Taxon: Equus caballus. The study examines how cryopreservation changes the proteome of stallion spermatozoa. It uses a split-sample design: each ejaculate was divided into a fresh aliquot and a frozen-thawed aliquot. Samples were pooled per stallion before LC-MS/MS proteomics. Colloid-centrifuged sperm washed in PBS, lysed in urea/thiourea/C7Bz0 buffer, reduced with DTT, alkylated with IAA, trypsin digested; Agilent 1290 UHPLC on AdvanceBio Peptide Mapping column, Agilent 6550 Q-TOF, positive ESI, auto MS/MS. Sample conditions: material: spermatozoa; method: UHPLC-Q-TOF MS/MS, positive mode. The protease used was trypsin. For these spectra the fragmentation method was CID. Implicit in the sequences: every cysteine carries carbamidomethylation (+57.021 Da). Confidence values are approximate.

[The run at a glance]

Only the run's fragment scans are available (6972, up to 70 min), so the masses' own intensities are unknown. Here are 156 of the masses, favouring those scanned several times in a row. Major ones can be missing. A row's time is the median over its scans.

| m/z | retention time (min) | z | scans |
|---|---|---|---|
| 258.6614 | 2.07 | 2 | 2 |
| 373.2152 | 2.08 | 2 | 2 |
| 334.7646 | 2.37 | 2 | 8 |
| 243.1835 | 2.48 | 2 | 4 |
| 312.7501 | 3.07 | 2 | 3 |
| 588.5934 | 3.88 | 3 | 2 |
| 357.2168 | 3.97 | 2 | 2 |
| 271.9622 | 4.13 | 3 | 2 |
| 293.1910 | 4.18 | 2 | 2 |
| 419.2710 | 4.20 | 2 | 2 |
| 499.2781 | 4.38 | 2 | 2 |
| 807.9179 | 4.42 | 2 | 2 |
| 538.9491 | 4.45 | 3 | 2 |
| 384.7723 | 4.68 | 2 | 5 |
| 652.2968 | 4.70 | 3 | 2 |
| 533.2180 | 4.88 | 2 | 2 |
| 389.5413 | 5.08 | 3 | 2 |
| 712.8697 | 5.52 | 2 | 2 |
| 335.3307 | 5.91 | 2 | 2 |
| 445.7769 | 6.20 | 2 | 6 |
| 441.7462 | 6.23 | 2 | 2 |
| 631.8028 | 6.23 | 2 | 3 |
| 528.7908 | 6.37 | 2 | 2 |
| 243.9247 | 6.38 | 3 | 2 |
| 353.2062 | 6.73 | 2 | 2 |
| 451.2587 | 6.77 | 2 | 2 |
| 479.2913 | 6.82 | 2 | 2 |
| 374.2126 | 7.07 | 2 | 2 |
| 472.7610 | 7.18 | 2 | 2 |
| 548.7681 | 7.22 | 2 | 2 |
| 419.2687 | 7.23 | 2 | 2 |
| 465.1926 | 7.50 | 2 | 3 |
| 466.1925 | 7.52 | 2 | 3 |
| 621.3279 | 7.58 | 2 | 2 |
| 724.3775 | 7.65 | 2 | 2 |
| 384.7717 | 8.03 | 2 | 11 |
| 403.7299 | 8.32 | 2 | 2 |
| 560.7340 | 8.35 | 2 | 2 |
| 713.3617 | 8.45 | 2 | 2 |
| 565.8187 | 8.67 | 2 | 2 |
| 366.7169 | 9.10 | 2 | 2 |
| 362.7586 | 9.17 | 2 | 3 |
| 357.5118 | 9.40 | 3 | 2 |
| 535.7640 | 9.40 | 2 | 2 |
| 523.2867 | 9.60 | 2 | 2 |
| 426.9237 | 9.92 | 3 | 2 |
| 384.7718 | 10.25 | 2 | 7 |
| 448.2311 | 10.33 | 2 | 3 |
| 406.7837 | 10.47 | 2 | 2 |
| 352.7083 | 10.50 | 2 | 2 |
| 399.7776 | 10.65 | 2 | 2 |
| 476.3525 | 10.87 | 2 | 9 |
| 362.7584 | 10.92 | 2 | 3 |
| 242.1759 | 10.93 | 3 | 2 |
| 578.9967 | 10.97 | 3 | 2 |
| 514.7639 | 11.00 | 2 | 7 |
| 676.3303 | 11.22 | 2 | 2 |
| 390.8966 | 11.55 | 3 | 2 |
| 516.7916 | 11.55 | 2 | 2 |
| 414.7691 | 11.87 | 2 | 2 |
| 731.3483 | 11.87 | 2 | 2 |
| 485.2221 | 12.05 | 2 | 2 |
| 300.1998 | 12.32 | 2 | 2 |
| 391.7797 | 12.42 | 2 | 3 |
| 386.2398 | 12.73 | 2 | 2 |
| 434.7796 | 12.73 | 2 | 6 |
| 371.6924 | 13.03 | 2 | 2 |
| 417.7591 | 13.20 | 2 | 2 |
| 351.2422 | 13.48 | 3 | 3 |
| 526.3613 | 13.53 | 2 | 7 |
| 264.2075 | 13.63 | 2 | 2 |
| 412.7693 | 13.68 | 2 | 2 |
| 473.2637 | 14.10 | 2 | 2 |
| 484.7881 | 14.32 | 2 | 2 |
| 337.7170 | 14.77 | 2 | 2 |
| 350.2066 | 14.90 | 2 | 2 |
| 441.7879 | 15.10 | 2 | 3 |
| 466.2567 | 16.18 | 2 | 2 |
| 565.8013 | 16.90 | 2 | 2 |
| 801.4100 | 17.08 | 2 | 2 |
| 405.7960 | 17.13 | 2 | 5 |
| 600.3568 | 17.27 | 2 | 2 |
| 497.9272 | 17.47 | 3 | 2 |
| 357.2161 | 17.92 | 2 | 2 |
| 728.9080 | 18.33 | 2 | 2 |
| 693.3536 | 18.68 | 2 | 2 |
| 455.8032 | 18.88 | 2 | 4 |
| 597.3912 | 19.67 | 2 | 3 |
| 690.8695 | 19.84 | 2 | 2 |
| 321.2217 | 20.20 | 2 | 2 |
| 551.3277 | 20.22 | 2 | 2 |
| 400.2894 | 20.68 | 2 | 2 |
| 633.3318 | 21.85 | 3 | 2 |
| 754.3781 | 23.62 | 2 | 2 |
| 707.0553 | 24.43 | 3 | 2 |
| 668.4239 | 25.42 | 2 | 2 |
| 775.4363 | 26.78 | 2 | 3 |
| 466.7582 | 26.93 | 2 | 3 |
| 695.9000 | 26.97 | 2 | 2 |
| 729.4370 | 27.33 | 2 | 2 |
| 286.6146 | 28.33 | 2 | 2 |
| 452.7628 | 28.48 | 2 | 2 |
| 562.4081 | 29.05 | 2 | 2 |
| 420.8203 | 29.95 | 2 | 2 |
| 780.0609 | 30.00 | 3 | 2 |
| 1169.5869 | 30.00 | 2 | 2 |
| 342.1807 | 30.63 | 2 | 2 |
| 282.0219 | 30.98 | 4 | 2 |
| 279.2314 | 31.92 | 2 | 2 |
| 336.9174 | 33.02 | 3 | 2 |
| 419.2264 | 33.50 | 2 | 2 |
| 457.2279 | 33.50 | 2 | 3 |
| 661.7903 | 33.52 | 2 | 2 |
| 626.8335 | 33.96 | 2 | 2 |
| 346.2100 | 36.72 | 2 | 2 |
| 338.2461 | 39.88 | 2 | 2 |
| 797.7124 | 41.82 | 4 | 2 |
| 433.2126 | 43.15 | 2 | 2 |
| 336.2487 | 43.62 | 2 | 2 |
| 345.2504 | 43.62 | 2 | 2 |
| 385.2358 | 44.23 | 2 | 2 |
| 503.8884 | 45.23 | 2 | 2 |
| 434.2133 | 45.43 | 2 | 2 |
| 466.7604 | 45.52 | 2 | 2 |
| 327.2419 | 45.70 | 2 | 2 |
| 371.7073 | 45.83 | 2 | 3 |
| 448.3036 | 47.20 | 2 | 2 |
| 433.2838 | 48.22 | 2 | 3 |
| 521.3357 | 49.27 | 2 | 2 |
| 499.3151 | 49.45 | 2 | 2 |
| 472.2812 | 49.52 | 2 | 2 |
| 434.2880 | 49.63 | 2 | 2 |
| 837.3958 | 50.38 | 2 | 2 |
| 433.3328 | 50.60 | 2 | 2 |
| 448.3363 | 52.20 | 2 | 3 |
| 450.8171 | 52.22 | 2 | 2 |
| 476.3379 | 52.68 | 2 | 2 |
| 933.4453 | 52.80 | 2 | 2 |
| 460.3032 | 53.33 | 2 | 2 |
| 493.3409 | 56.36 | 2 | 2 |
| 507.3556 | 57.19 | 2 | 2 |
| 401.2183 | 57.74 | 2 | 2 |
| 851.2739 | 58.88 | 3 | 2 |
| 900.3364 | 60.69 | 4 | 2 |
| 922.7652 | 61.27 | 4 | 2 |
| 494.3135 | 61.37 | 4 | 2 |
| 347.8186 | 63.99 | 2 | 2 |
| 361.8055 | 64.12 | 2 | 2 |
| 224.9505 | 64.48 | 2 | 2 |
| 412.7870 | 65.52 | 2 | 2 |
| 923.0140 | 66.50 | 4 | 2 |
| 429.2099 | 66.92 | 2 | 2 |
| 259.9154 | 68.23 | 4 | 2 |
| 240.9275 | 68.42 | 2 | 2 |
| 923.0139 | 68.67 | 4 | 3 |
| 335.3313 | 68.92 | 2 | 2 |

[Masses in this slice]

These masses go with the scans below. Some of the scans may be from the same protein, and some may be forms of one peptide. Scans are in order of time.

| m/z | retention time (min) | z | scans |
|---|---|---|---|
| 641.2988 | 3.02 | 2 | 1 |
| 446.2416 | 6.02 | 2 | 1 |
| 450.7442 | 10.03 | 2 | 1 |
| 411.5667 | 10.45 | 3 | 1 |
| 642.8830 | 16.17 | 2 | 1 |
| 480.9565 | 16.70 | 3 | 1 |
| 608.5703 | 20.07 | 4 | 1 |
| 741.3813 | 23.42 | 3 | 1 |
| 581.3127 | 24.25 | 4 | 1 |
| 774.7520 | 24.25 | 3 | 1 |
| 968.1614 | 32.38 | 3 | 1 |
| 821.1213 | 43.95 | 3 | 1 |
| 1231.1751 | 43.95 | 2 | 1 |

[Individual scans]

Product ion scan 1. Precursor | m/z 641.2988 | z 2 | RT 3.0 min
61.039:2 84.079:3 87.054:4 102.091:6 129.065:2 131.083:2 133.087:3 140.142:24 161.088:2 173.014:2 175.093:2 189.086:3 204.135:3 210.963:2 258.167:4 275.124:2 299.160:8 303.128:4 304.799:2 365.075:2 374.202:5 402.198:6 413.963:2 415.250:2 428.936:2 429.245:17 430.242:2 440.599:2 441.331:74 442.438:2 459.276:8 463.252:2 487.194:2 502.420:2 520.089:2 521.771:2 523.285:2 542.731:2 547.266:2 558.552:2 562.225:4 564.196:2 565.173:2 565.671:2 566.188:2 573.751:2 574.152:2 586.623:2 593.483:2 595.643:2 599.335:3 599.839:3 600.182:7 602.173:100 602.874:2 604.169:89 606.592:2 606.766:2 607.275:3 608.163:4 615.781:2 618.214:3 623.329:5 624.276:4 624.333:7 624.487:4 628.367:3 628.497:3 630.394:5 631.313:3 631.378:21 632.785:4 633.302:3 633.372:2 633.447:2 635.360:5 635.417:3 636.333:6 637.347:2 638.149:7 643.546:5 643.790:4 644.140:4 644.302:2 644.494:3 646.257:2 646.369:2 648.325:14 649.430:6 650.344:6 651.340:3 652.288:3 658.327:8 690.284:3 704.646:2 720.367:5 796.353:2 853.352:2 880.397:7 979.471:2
ID: STNVCAGYPQGK
How sure: 0.90
Also possible: n/a
From: Acrosin (ACR, F6ZRT9)
Identified fragments:
y4: 429.245
y8: 880.397
b4: 402.198
y7: 720.367
a4: 374.202
b3: 303.128
imm N: 87.054
precursor-NH3²⁺: 632.785
b5: 562.225
y2: 204.135
b7: 690.284
b2: 189.086
b8: 853.352
y10²⁺: 547.266
y9: 979.471

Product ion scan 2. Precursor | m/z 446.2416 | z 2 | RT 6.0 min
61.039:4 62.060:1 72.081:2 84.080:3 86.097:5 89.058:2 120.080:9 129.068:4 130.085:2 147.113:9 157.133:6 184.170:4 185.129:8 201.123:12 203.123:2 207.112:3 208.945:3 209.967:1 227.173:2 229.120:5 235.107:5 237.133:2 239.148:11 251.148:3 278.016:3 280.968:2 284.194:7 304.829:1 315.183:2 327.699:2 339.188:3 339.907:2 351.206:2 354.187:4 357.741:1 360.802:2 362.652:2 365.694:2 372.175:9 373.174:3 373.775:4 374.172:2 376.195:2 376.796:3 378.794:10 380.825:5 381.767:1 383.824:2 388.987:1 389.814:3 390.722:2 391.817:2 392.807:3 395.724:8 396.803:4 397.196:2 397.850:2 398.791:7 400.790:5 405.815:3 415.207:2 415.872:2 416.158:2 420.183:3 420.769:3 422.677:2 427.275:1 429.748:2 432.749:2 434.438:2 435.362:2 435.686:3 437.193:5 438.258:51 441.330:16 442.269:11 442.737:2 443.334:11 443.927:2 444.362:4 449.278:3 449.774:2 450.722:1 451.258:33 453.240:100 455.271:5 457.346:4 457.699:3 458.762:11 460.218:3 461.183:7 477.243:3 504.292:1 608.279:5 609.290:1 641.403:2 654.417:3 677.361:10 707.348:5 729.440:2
ID: ALVMTSNR
How sure: 0.90
Also possible: n/a
From: ADAM metallopeptidase domain 21 (LOC111770448, A0A3Q2HFC8)
Identified fragments:
b2: 185.129
b3: 284.194
a2: 157.133
y5: 608.279
imm L/I: 86.097
y6: 707.348
y4: 477.243
y4-NH3: 460.218
imm V: 72.081
y3: 376.195

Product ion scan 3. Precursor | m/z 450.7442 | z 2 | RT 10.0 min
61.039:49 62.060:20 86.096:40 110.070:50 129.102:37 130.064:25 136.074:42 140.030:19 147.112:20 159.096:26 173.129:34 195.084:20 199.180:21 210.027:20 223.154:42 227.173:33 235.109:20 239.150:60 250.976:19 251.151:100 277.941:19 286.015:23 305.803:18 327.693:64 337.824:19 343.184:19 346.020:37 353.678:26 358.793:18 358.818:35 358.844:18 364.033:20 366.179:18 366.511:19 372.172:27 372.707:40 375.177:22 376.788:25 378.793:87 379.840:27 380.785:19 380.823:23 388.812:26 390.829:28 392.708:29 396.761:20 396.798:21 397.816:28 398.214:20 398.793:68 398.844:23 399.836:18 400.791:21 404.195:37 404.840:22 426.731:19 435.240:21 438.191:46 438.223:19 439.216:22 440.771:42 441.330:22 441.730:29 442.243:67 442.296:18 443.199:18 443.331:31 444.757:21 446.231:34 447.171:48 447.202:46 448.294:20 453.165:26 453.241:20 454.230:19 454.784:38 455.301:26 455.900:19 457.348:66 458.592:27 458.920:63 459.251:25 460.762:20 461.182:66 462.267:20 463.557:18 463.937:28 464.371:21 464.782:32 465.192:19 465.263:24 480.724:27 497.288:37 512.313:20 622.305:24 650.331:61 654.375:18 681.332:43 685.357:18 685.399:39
ID: HLFVPCK
How sure: 0.80
Also possible: n/a
From: Inactive ribonuclease-like protein 9 (RNASE9, A0A9L0S817), if the peptide is right
Identified fragments:
b2: 251.151
y5: 650.331
imm H: 110.070
a2: 223.154
imm L/I: 86.096
b4: 497.288
y3: 404.195
y1-H2O: 129.102
precursor-H2O²⁺: 441.730
b3: 398.214
y1: 147.112

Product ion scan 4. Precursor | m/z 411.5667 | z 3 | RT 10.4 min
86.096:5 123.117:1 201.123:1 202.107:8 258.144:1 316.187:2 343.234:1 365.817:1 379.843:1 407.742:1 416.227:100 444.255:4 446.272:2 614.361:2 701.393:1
ID: FRQNLQGTLR
How sure: 0.60
Also possible: n/a
From: Acrosin (ACR, F6ZRT9), if the peptide is right
Identified fragments:
imm L/I: 86.096
y4: 446.272

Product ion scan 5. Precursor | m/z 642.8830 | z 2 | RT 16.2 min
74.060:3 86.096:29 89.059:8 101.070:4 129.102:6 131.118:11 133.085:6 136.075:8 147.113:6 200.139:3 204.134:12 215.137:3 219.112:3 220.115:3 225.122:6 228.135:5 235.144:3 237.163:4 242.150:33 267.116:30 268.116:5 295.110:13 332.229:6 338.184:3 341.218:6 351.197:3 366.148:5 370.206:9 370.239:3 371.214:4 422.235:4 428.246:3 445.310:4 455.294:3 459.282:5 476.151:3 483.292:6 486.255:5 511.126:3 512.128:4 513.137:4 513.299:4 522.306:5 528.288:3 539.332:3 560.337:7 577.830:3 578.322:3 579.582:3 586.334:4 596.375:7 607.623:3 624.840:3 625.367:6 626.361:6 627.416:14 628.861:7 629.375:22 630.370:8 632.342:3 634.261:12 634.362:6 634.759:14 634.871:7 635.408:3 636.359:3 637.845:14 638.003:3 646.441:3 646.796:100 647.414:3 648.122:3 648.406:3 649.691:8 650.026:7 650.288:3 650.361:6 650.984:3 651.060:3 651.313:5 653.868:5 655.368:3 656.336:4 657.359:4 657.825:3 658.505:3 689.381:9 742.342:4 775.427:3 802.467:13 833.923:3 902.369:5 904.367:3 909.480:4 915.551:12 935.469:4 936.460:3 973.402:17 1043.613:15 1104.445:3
ID: LQQLIEDLKGK
How sure: 0.99
Also possible: n/a
From: Acrosin (ACR, F6ZRT9)
Identified fragments:
b2: 242.150
imm L/I: 86.096
y9: 1043.613
y7: 802.467
y8: 915.551
y2: 204.134
b3: 370.206
y6: 689.381
b5: 596.375
y5: 560.337
b4: 483.292
y1: 147.113
y3: 332.229
precursor-NH3²⁺: 634.362
b2-NH3: 225.122
y1-H2O: 129.102
y9²⁺: 522.306
internal EDLK: 486.255
imm Q: 101.070
y4: 445.310
y9-H2O²⁺: 513.299
y10²⁺: 586.334
a4: 455.294
y10-NH3²⁺: 577.830

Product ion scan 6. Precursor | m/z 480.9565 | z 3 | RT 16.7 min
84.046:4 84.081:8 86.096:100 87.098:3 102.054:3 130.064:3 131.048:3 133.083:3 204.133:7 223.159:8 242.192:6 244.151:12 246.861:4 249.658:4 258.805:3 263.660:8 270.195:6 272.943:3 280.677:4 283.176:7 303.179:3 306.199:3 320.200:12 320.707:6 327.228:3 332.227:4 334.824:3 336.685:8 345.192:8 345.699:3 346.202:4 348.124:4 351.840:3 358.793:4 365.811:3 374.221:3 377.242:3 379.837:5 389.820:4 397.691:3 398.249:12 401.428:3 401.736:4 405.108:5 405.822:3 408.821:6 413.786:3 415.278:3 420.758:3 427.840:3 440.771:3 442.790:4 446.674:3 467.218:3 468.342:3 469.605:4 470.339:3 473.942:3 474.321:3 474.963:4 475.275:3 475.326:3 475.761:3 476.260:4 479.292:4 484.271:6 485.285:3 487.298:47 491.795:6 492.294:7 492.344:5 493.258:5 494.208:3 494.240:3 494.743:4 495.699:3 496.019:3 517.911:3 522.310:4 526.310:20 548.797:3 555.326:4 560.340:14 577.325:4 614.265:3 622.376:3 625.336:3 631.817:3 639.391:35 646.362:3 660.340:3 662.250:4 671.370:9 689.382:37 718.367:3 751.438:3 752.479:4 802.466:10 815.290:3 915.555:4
Relative to scan 5, this peptide measures about 156.10 Da heavier. Recurring here: that scan's y2, y3, y5, y6, y7, y8 and y9²⁺. Moved by the same mass: that scan's b2 to 398.249 (b3 here), b3 to 526.310 (b4 here), b4 to 639.391 (b5 here), b5 to 752.479 (b6 here).
ID: RLQQLIEDLKGK
How sure: 0.99
Also possible: n/a
From: Acrosin (ACR, F6ZRT9)
Identified fragments:
imm L/I: 86.096
y6: 689.382
b5: 639.391
b4: 526.310
y5: 560.340
b5²⁺: 320.200
b3: 398.249
y7: 802.466
y6-H2O: 671.370
imm K-NH3: 84.081
b4²⁺: 263.660
y6-NH3²⁺: 336.685
y6²⁺: 345.192
y4²⁺: 223.159
y2: 204.133
b2: 270.195
y10-H2O²⁺: 577.325
b6: 752.479
y5²⁺: 280.677
y3: 332.227
y9²⁺: 522.310
b9²⁺: 555.326
y8: 915.555
y7²⁺: 401.736
imm L/I iso1: 87.098
imm E: 102.054
precursor-NH3³⁺: 475.275
b5-NH3: 622.376

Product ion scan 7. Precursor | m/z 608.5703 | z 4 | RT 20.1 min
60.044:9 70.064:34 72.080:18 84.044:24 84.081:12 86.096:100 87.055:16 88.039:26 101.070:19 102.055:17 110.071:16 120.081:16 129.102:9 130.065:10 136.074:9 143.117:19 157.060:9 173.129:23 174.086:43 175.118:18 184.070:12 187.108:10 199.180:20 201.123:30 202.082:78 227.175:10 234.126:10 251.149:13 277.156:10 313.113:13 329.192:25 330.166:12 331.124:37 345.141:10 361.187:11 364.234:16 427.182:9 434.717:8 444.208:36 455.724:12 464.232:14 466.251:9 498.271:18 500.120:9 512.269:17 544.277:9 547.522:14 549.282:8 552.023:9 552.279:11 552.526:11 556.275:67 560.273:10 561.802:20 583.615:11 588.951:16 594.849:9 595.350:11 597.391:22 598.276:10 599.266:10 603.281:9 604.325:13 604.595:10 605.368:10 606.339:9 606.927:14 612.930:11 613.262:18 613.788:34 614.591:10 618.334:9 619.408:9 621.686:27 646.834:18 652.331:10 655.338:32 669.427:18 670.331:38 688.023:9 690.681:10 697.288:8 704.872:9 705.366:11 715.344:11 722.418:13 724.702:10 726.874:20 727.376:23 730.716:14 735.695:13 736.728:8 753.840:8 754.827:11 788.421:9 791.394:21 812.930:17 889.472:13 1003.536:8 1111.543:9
ID: LLHGMKDDIVPWHTSLQVADR
How sure: 0.90
Also possible: n/a
From: Palmitoyl-protein thioesterase ABHD10, mitochondrial (ABHD10, F6ZNA7)
Identified fragments:
imm L/I: 86.096
imm P: 70.064
y11²⁺: 655.338
imm D: 88.039
imm Q-NH3: 84.044
b10²⁺: 561.802
a2: 199.180
imm Q: 101.070
imm V: 72.080
y11-NH3²⁺: 646.834
y1: 175.118
b9²⁺: 512.269
b3: 364.234
imm H: 110.071
y19³⁺: 735.695
y8: 889.472
imm K-NH3: 84.081
b8²⁺: 455.724
y3: 361.187
b2: 227.175
y19⁴⁺: 552.023
y12²⁺: 704.872
imm S: 60.044
y7: 788.421

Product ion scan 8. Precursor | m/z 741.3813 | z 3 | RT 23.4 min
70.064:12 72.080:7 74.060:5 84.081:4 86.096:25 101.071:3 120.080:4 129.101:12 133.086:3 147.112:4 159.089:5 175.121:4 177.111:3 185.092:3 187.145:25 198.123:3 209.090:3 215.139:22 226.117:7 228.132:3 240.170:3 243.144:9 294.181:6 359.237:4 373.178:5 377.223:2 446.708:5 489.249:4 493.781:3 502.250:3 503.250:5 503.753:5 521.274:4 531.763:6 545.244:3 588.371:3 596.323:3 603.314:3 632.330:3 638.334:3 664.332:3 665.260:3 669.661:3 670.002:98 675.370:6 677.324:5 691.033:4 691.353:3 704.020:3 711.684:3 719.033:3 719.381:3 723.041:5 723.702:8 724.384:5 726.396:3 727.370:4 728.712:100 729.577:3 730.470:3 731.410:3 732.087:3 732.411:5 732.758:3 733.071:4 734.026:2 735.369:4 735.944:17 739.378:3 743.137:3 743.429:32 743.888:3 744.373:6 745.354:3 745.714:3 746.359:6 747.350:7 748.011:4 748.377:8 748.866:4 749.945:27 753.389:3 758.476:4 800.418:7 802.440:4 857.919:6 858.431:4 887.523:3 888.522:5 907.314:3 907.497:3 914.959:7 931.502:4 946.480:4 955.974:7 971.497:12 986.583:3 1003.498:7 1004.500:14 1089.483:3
ID: ITPPVPCGHFIGPGCLPQFK
How sure: 0.90
Also possible: n/a
From: Acrosin (ACR, F6ZRT9)
Identified fragments:
y18³⁺: 670.002
a2: 187.145
imm L/I: 86.096
b2: 215.139
y18²⁺: 1004.500
imm P: 70.064
y1-H2O: 129.101
y17²⁺: 955.974
y9: 1003.498
imm V: 72.080
y2: 294.181
y15²⁺: 857.919
y1²⁺: 74.060
y8: 946.480
y1: 147.112
imm F: 120.080
precursor-H2O³⁺: 735.369
imm K-NH3: 84.081
imm Q: 101.071
y9²⁺: 502.250
y11²⁺: 632.330

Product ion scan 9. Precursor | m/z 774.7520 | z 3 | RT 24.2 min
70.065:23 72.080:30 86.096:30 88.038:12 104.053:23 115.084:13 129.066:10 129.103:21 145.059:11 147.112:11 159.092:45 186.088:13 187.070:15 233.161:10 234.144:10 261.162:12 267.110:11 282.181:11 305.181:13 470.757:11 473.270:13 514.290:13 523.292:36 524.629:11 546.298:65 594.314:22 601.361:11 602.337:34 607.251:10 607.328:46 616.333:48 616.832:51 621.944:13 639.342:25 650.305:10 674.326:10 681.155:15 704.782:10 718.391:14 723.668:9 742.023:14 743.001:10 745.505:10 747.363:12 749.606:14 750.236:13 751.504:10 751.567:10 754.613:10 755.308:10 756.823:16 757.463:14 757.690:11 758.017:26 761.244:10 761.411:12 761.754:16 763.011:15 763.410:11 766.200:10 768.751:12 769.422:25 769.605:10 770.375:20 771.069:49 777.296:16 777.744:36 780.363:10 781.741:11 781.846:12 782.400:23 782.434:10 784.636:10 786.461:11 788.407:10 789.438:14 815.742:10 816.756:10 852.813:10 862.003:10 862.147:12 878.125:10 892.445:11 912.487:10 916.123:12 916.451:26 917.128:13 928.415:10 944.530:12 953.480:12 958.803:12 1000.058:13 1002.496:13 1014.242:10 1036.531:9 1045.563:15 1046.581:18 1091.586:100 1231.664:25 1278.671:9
ID: AKRPGVYTATWPYLNWIASK
How sure: 0.90
Also possible: n/a
From: Acrosin (ACR, F6ZRT9)
Identified fragments:
y9: 1091.586
y9²⁺: 546.298
b11²⁺ iso1: 616.832
b11²⁺: 616.333
b11-H2O²⁺: 607.328
imm W: 159.092
b10²⁺: 523.292
imm L/I: 86.096
imm V: 72.080
b11: 1231.664
y10²⁺: 639.342
imm P: 70.065
y1-H2O: 129.103
y6: 718.391
b10-H2O²⁺: 514.290
y3: 305.181
b9: 944.530
precursor-H2O³⁺: 768.751
y1: 147.112
internal PYLNW: 674.326
y2: 234.144
b18-NH3²⁺: 1036.531

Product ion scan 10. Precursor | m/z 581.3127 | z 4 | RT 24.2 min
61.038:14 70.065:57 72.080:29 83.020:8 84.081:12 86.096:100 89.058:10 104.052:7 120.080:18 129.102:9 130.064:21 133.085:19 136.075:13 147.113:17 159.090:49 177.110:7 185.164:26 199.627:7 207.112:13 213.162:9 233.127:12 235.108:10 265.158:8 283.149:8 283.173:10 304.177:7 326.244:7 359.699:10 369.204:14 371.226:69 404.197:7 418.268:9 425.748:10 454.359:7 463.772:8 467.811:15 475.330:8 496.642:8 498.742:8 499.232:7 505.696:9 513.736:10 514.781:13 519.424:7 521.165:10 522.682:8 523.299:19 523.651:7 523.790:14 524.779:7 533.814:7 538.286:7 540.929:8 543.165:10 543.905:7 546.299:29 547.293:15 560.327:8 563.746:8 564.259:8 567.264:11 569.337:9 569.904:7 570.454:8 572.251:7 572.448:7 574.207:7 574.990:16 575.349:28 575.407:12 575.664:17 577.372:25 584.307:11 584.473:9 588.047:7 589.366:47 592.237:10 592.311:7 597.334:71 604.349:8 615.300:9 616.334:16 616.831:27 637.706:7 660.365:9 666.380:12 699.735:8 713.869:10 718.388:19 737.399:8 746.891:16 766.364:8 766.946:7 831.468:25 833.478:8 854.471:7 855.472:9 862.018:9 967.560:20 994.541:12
Same neutral mass as scan 9, in a different charge state and at about the same time. The peaks in common include scan 9's b10²⁺, b11²⁺, y1, y6 and y9²⁺.
ID: AKRPGVYTATWPYLNWIASK
How sure: 0.90
Also possible: n/a
From: Acrosin (ACR, F6ZRT9)
Identified fragments:
imm L/I: 86.096
imm P: 70.065
imm W: 159.090
imm V: 72.080
y9²⁺: 546.299
y7: 831.468
b10²⁺: 523.299
y6: 718.388
y1: 147.113
b11²⁺: 616.334
b10-NH3²⁺: 514.781
imm Y: 136.075
imm K-NH3: 84.081
y8: 994.541
y6²⁺: 359.699
y1-H2O: 129.102
y4: 418.268
y5: 604.349
b13-H2O²⁺: 737.399
b9-H2O²⁺: 463.772

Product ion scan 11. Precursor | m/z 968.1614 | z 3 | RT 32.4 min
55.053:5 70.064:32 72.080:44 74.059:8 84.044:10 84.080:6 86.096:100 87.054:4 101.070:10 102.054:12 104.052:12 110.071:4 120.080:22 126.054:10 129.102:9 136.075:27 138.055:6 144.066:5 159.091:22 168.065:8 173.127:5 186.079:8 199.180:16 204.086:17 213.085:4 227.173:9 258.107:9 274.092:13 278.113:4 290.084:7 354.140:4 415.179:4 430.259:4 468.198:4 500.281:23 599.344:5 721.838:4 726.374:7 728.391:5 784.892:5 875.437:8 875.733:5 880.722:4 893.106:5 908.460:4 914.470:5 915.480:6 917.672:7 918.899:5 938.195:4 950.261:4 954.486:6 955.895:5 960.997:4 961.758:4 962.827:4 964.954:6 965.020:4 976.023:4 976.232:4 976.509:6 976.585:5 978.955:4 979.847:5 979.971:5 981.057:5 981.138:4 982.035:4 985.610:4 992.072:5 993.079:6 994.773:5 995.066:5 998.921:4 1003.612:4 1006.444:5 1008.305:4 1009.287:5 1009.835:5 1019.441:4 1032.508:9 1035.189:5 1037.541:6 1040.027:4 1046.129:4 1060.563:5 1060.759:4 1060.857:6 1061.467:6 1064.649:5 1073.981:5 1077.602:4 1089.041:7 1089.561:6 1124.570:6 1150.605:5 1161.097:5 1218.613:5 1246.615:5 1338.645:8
ID: IIGGQDAALGAWPWMVSLQVFTYHNK
How sure: 0.90
Also possible: n/a
From: Acrosin (ACR, F6ZRT9)
Identified fragments:
imm L/I: 86.096
imm V: 72.080
imm P: 70.064
imm Y: 136.075
imm F: 120.080
imm W: 159.091
a2: 199.180
imm M: 104.052
imm Q: 101.070
imm Q-NH3: 84.044
y1-H2O: 129.102
internal DAA: 258.107
y17²⁺: 1032.508
b2: 227.173
y14²⁺: 875.437
y24²⁺: 1338.645
y1²⁺: 74.059
b8: 726.374
y18²⁺: 1089.041
y19²⁺: 1124.570
imm K-NH3: 84.080
y10-H2O: 1218.613
imm N: 87.054
y7: 908.460
internal PWM: 415.179
imm H: 110.071

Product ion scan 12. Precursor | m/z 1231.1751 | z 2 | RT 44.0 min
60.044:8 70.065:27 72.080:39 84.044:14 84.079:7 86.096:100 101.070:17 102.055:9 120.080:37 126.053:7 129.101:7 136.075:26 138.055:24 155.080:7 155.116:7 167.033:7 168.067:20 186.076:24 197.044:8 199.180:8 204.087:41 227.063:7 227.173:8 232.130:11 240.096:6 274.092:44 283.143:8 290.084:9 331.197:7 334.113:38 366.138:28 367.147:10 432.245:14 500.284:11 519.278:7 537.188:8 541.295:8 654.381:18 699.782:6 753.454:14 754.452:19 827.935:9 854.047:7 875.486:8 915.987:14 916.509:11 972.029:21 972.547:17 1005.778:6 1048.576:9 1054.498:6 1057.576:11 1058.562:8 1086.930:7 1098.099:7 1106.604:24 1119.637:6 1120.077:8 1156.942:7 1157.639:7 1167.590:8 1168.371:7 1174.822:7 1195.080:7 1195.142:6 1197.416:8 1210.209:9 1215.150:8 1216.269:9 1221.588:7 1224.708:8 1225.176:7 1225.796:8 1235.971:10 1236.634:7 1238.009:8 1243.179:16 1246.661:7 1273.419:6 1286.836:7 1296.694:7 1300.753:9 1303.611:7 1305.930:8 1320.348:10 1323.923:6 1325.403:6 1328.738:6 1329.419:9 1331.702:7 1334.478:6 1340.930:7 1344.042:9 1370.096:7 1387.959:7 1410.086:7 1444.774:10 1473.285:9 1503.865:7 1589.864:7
ID: ADIQLLVYTIDDLIDKLSTVVN
How sure: 0.99
Also possible: n/a
From: Palmitoyl-protein thioesterase ABHD10, mitochondrial (ABHD10, F6ZNA7)
Identified fragments:
imm L/I: 86.096
imm V: 72.080
imm Y: 136.075
b20-H2O²⁺: 1106.604
b17²⁺: 972.029
b6: 654.381
imm Q: 101.070
b7: 753.454
y4: 432.245
imm Q-NH3: 84.044
b8: 916.509
b19-NH3²⁺: 1057.576
y2: 232.130
y13: 1444.774
imm S: 60.044
b5: 541.295
y8: 875.486
y5: 519.278
y12: 1331.702
y3: 331.197

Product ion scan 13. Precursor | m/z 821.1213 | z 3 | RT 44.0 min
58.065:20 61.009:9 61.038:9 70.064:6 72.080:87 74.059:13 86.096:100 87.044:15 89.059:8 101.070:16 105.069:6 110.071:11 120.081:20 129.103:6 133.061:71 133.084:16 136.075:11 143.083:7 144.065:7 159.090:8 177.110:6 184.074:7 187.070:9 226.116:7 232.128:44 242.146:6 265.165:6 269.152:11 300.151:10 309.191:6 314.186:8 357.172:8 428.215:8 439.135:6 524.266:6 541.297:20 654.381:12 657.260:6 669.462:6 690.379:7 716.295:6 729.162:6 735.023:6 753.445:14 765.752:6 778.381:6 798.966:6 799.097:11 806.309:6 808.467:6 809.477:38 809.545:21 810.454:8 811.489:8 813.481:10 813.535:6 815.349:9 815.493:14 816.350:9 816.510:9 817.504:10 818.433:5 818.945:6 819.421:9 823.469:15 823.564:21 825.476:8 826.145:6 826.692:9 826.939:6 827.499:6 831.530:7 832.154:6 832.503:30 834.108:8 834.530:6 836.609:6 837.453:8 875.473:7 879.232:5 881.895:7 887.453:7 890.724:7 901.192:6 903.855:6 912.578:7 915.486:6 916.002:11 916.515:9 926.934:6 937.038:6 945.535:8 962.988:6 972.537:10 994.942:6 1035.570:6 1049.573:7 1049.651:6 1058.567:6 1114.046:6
Same neutral mass as scan 12, at another charge and at about the same time. Recurring here: scan 12's b5, b6, b7, b8, y2 and y8.
ID: ADIQLLVYTIDDLIDKLSTVVN
How sure: 0.99
Also possible: n/a
From: Palmitoyl-protein thioesterase ABHD10, mitochondrial (ABHD10, F6ZNA7)
Identified fragments:
imm L/I: 86.096
imm V: 72.080
y1: 133.061
y2: 232.128
b5: 541.297
imm Q: 101.070
b7: 753.445
imm T: 74.059
b6: 654.381
imm Y: 136.075
b3: 300.151
b8: 916.515
b2: 187.070
b4: 428.215
y8: 875.473
b16²⁺: 915.486
b5-NH3: 524.266

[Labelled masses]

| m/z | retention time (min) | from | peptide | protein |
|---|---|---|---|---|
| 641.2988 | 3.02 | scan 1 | STNVCAGYPQGK | ACR |
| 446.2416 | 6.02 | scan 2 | ALVMTSNR | ADAM metallopeptidase domain 21 (A0A3Q2HFC8) |
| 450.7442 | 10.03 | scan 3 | HLFVPCK (uncertain) | RNASE9, if the peptide is right |
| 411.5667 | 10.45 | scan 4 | FRQNLQGTLR (uncertain) | ACR, if the peptide is right |
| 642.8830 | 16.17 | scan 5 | LQQLIEDLKGK | ACR |
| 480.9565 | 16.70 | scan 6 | RLQQLIEDLKGK | ACR |
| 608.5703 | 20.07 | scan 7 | LLHGMKDDIVPWHTSLQVADR | ABHD10 |
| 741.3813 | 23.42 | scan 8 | ITPPVPCGHFIGPGCLPQFK | ACR |
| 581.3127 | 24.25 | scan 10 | AKRPGVYTATWPYLNWIASK | ACR |
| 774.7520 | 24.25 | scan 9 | AKRPGVYTATWPYLNWIASK | ACR |
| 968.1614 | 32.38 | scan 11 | IIGGQDAALGAWPWMVSLQVFTYHNK | ACR |
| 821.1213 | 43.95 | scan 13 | ADIQLLVYTIDDLIDKLSTVVN | ABHD10 |
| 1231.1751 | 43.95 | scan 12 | ADIQLLVYTIDDLIDKLSTVVN | ABHD10 |

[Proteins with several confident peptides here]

- Scans 1, 5, 6, 8, 9, 10 and 11: 6 peptides of Acrosin (ACR, F6ZRT9). These scans cover residues 43-68, 149-168, 222-233, 270-289 and 368-379 of its 402 residues. Scan 4 may belong here too.
- Scans 7, 12 and 13: 2 peptides of Palmitoyl-protein thioesterase ABHD10, mitochondrial (ABHD10, F6ZNA7). These scans cover residues 243-263 and 285-306 of its 306 residues.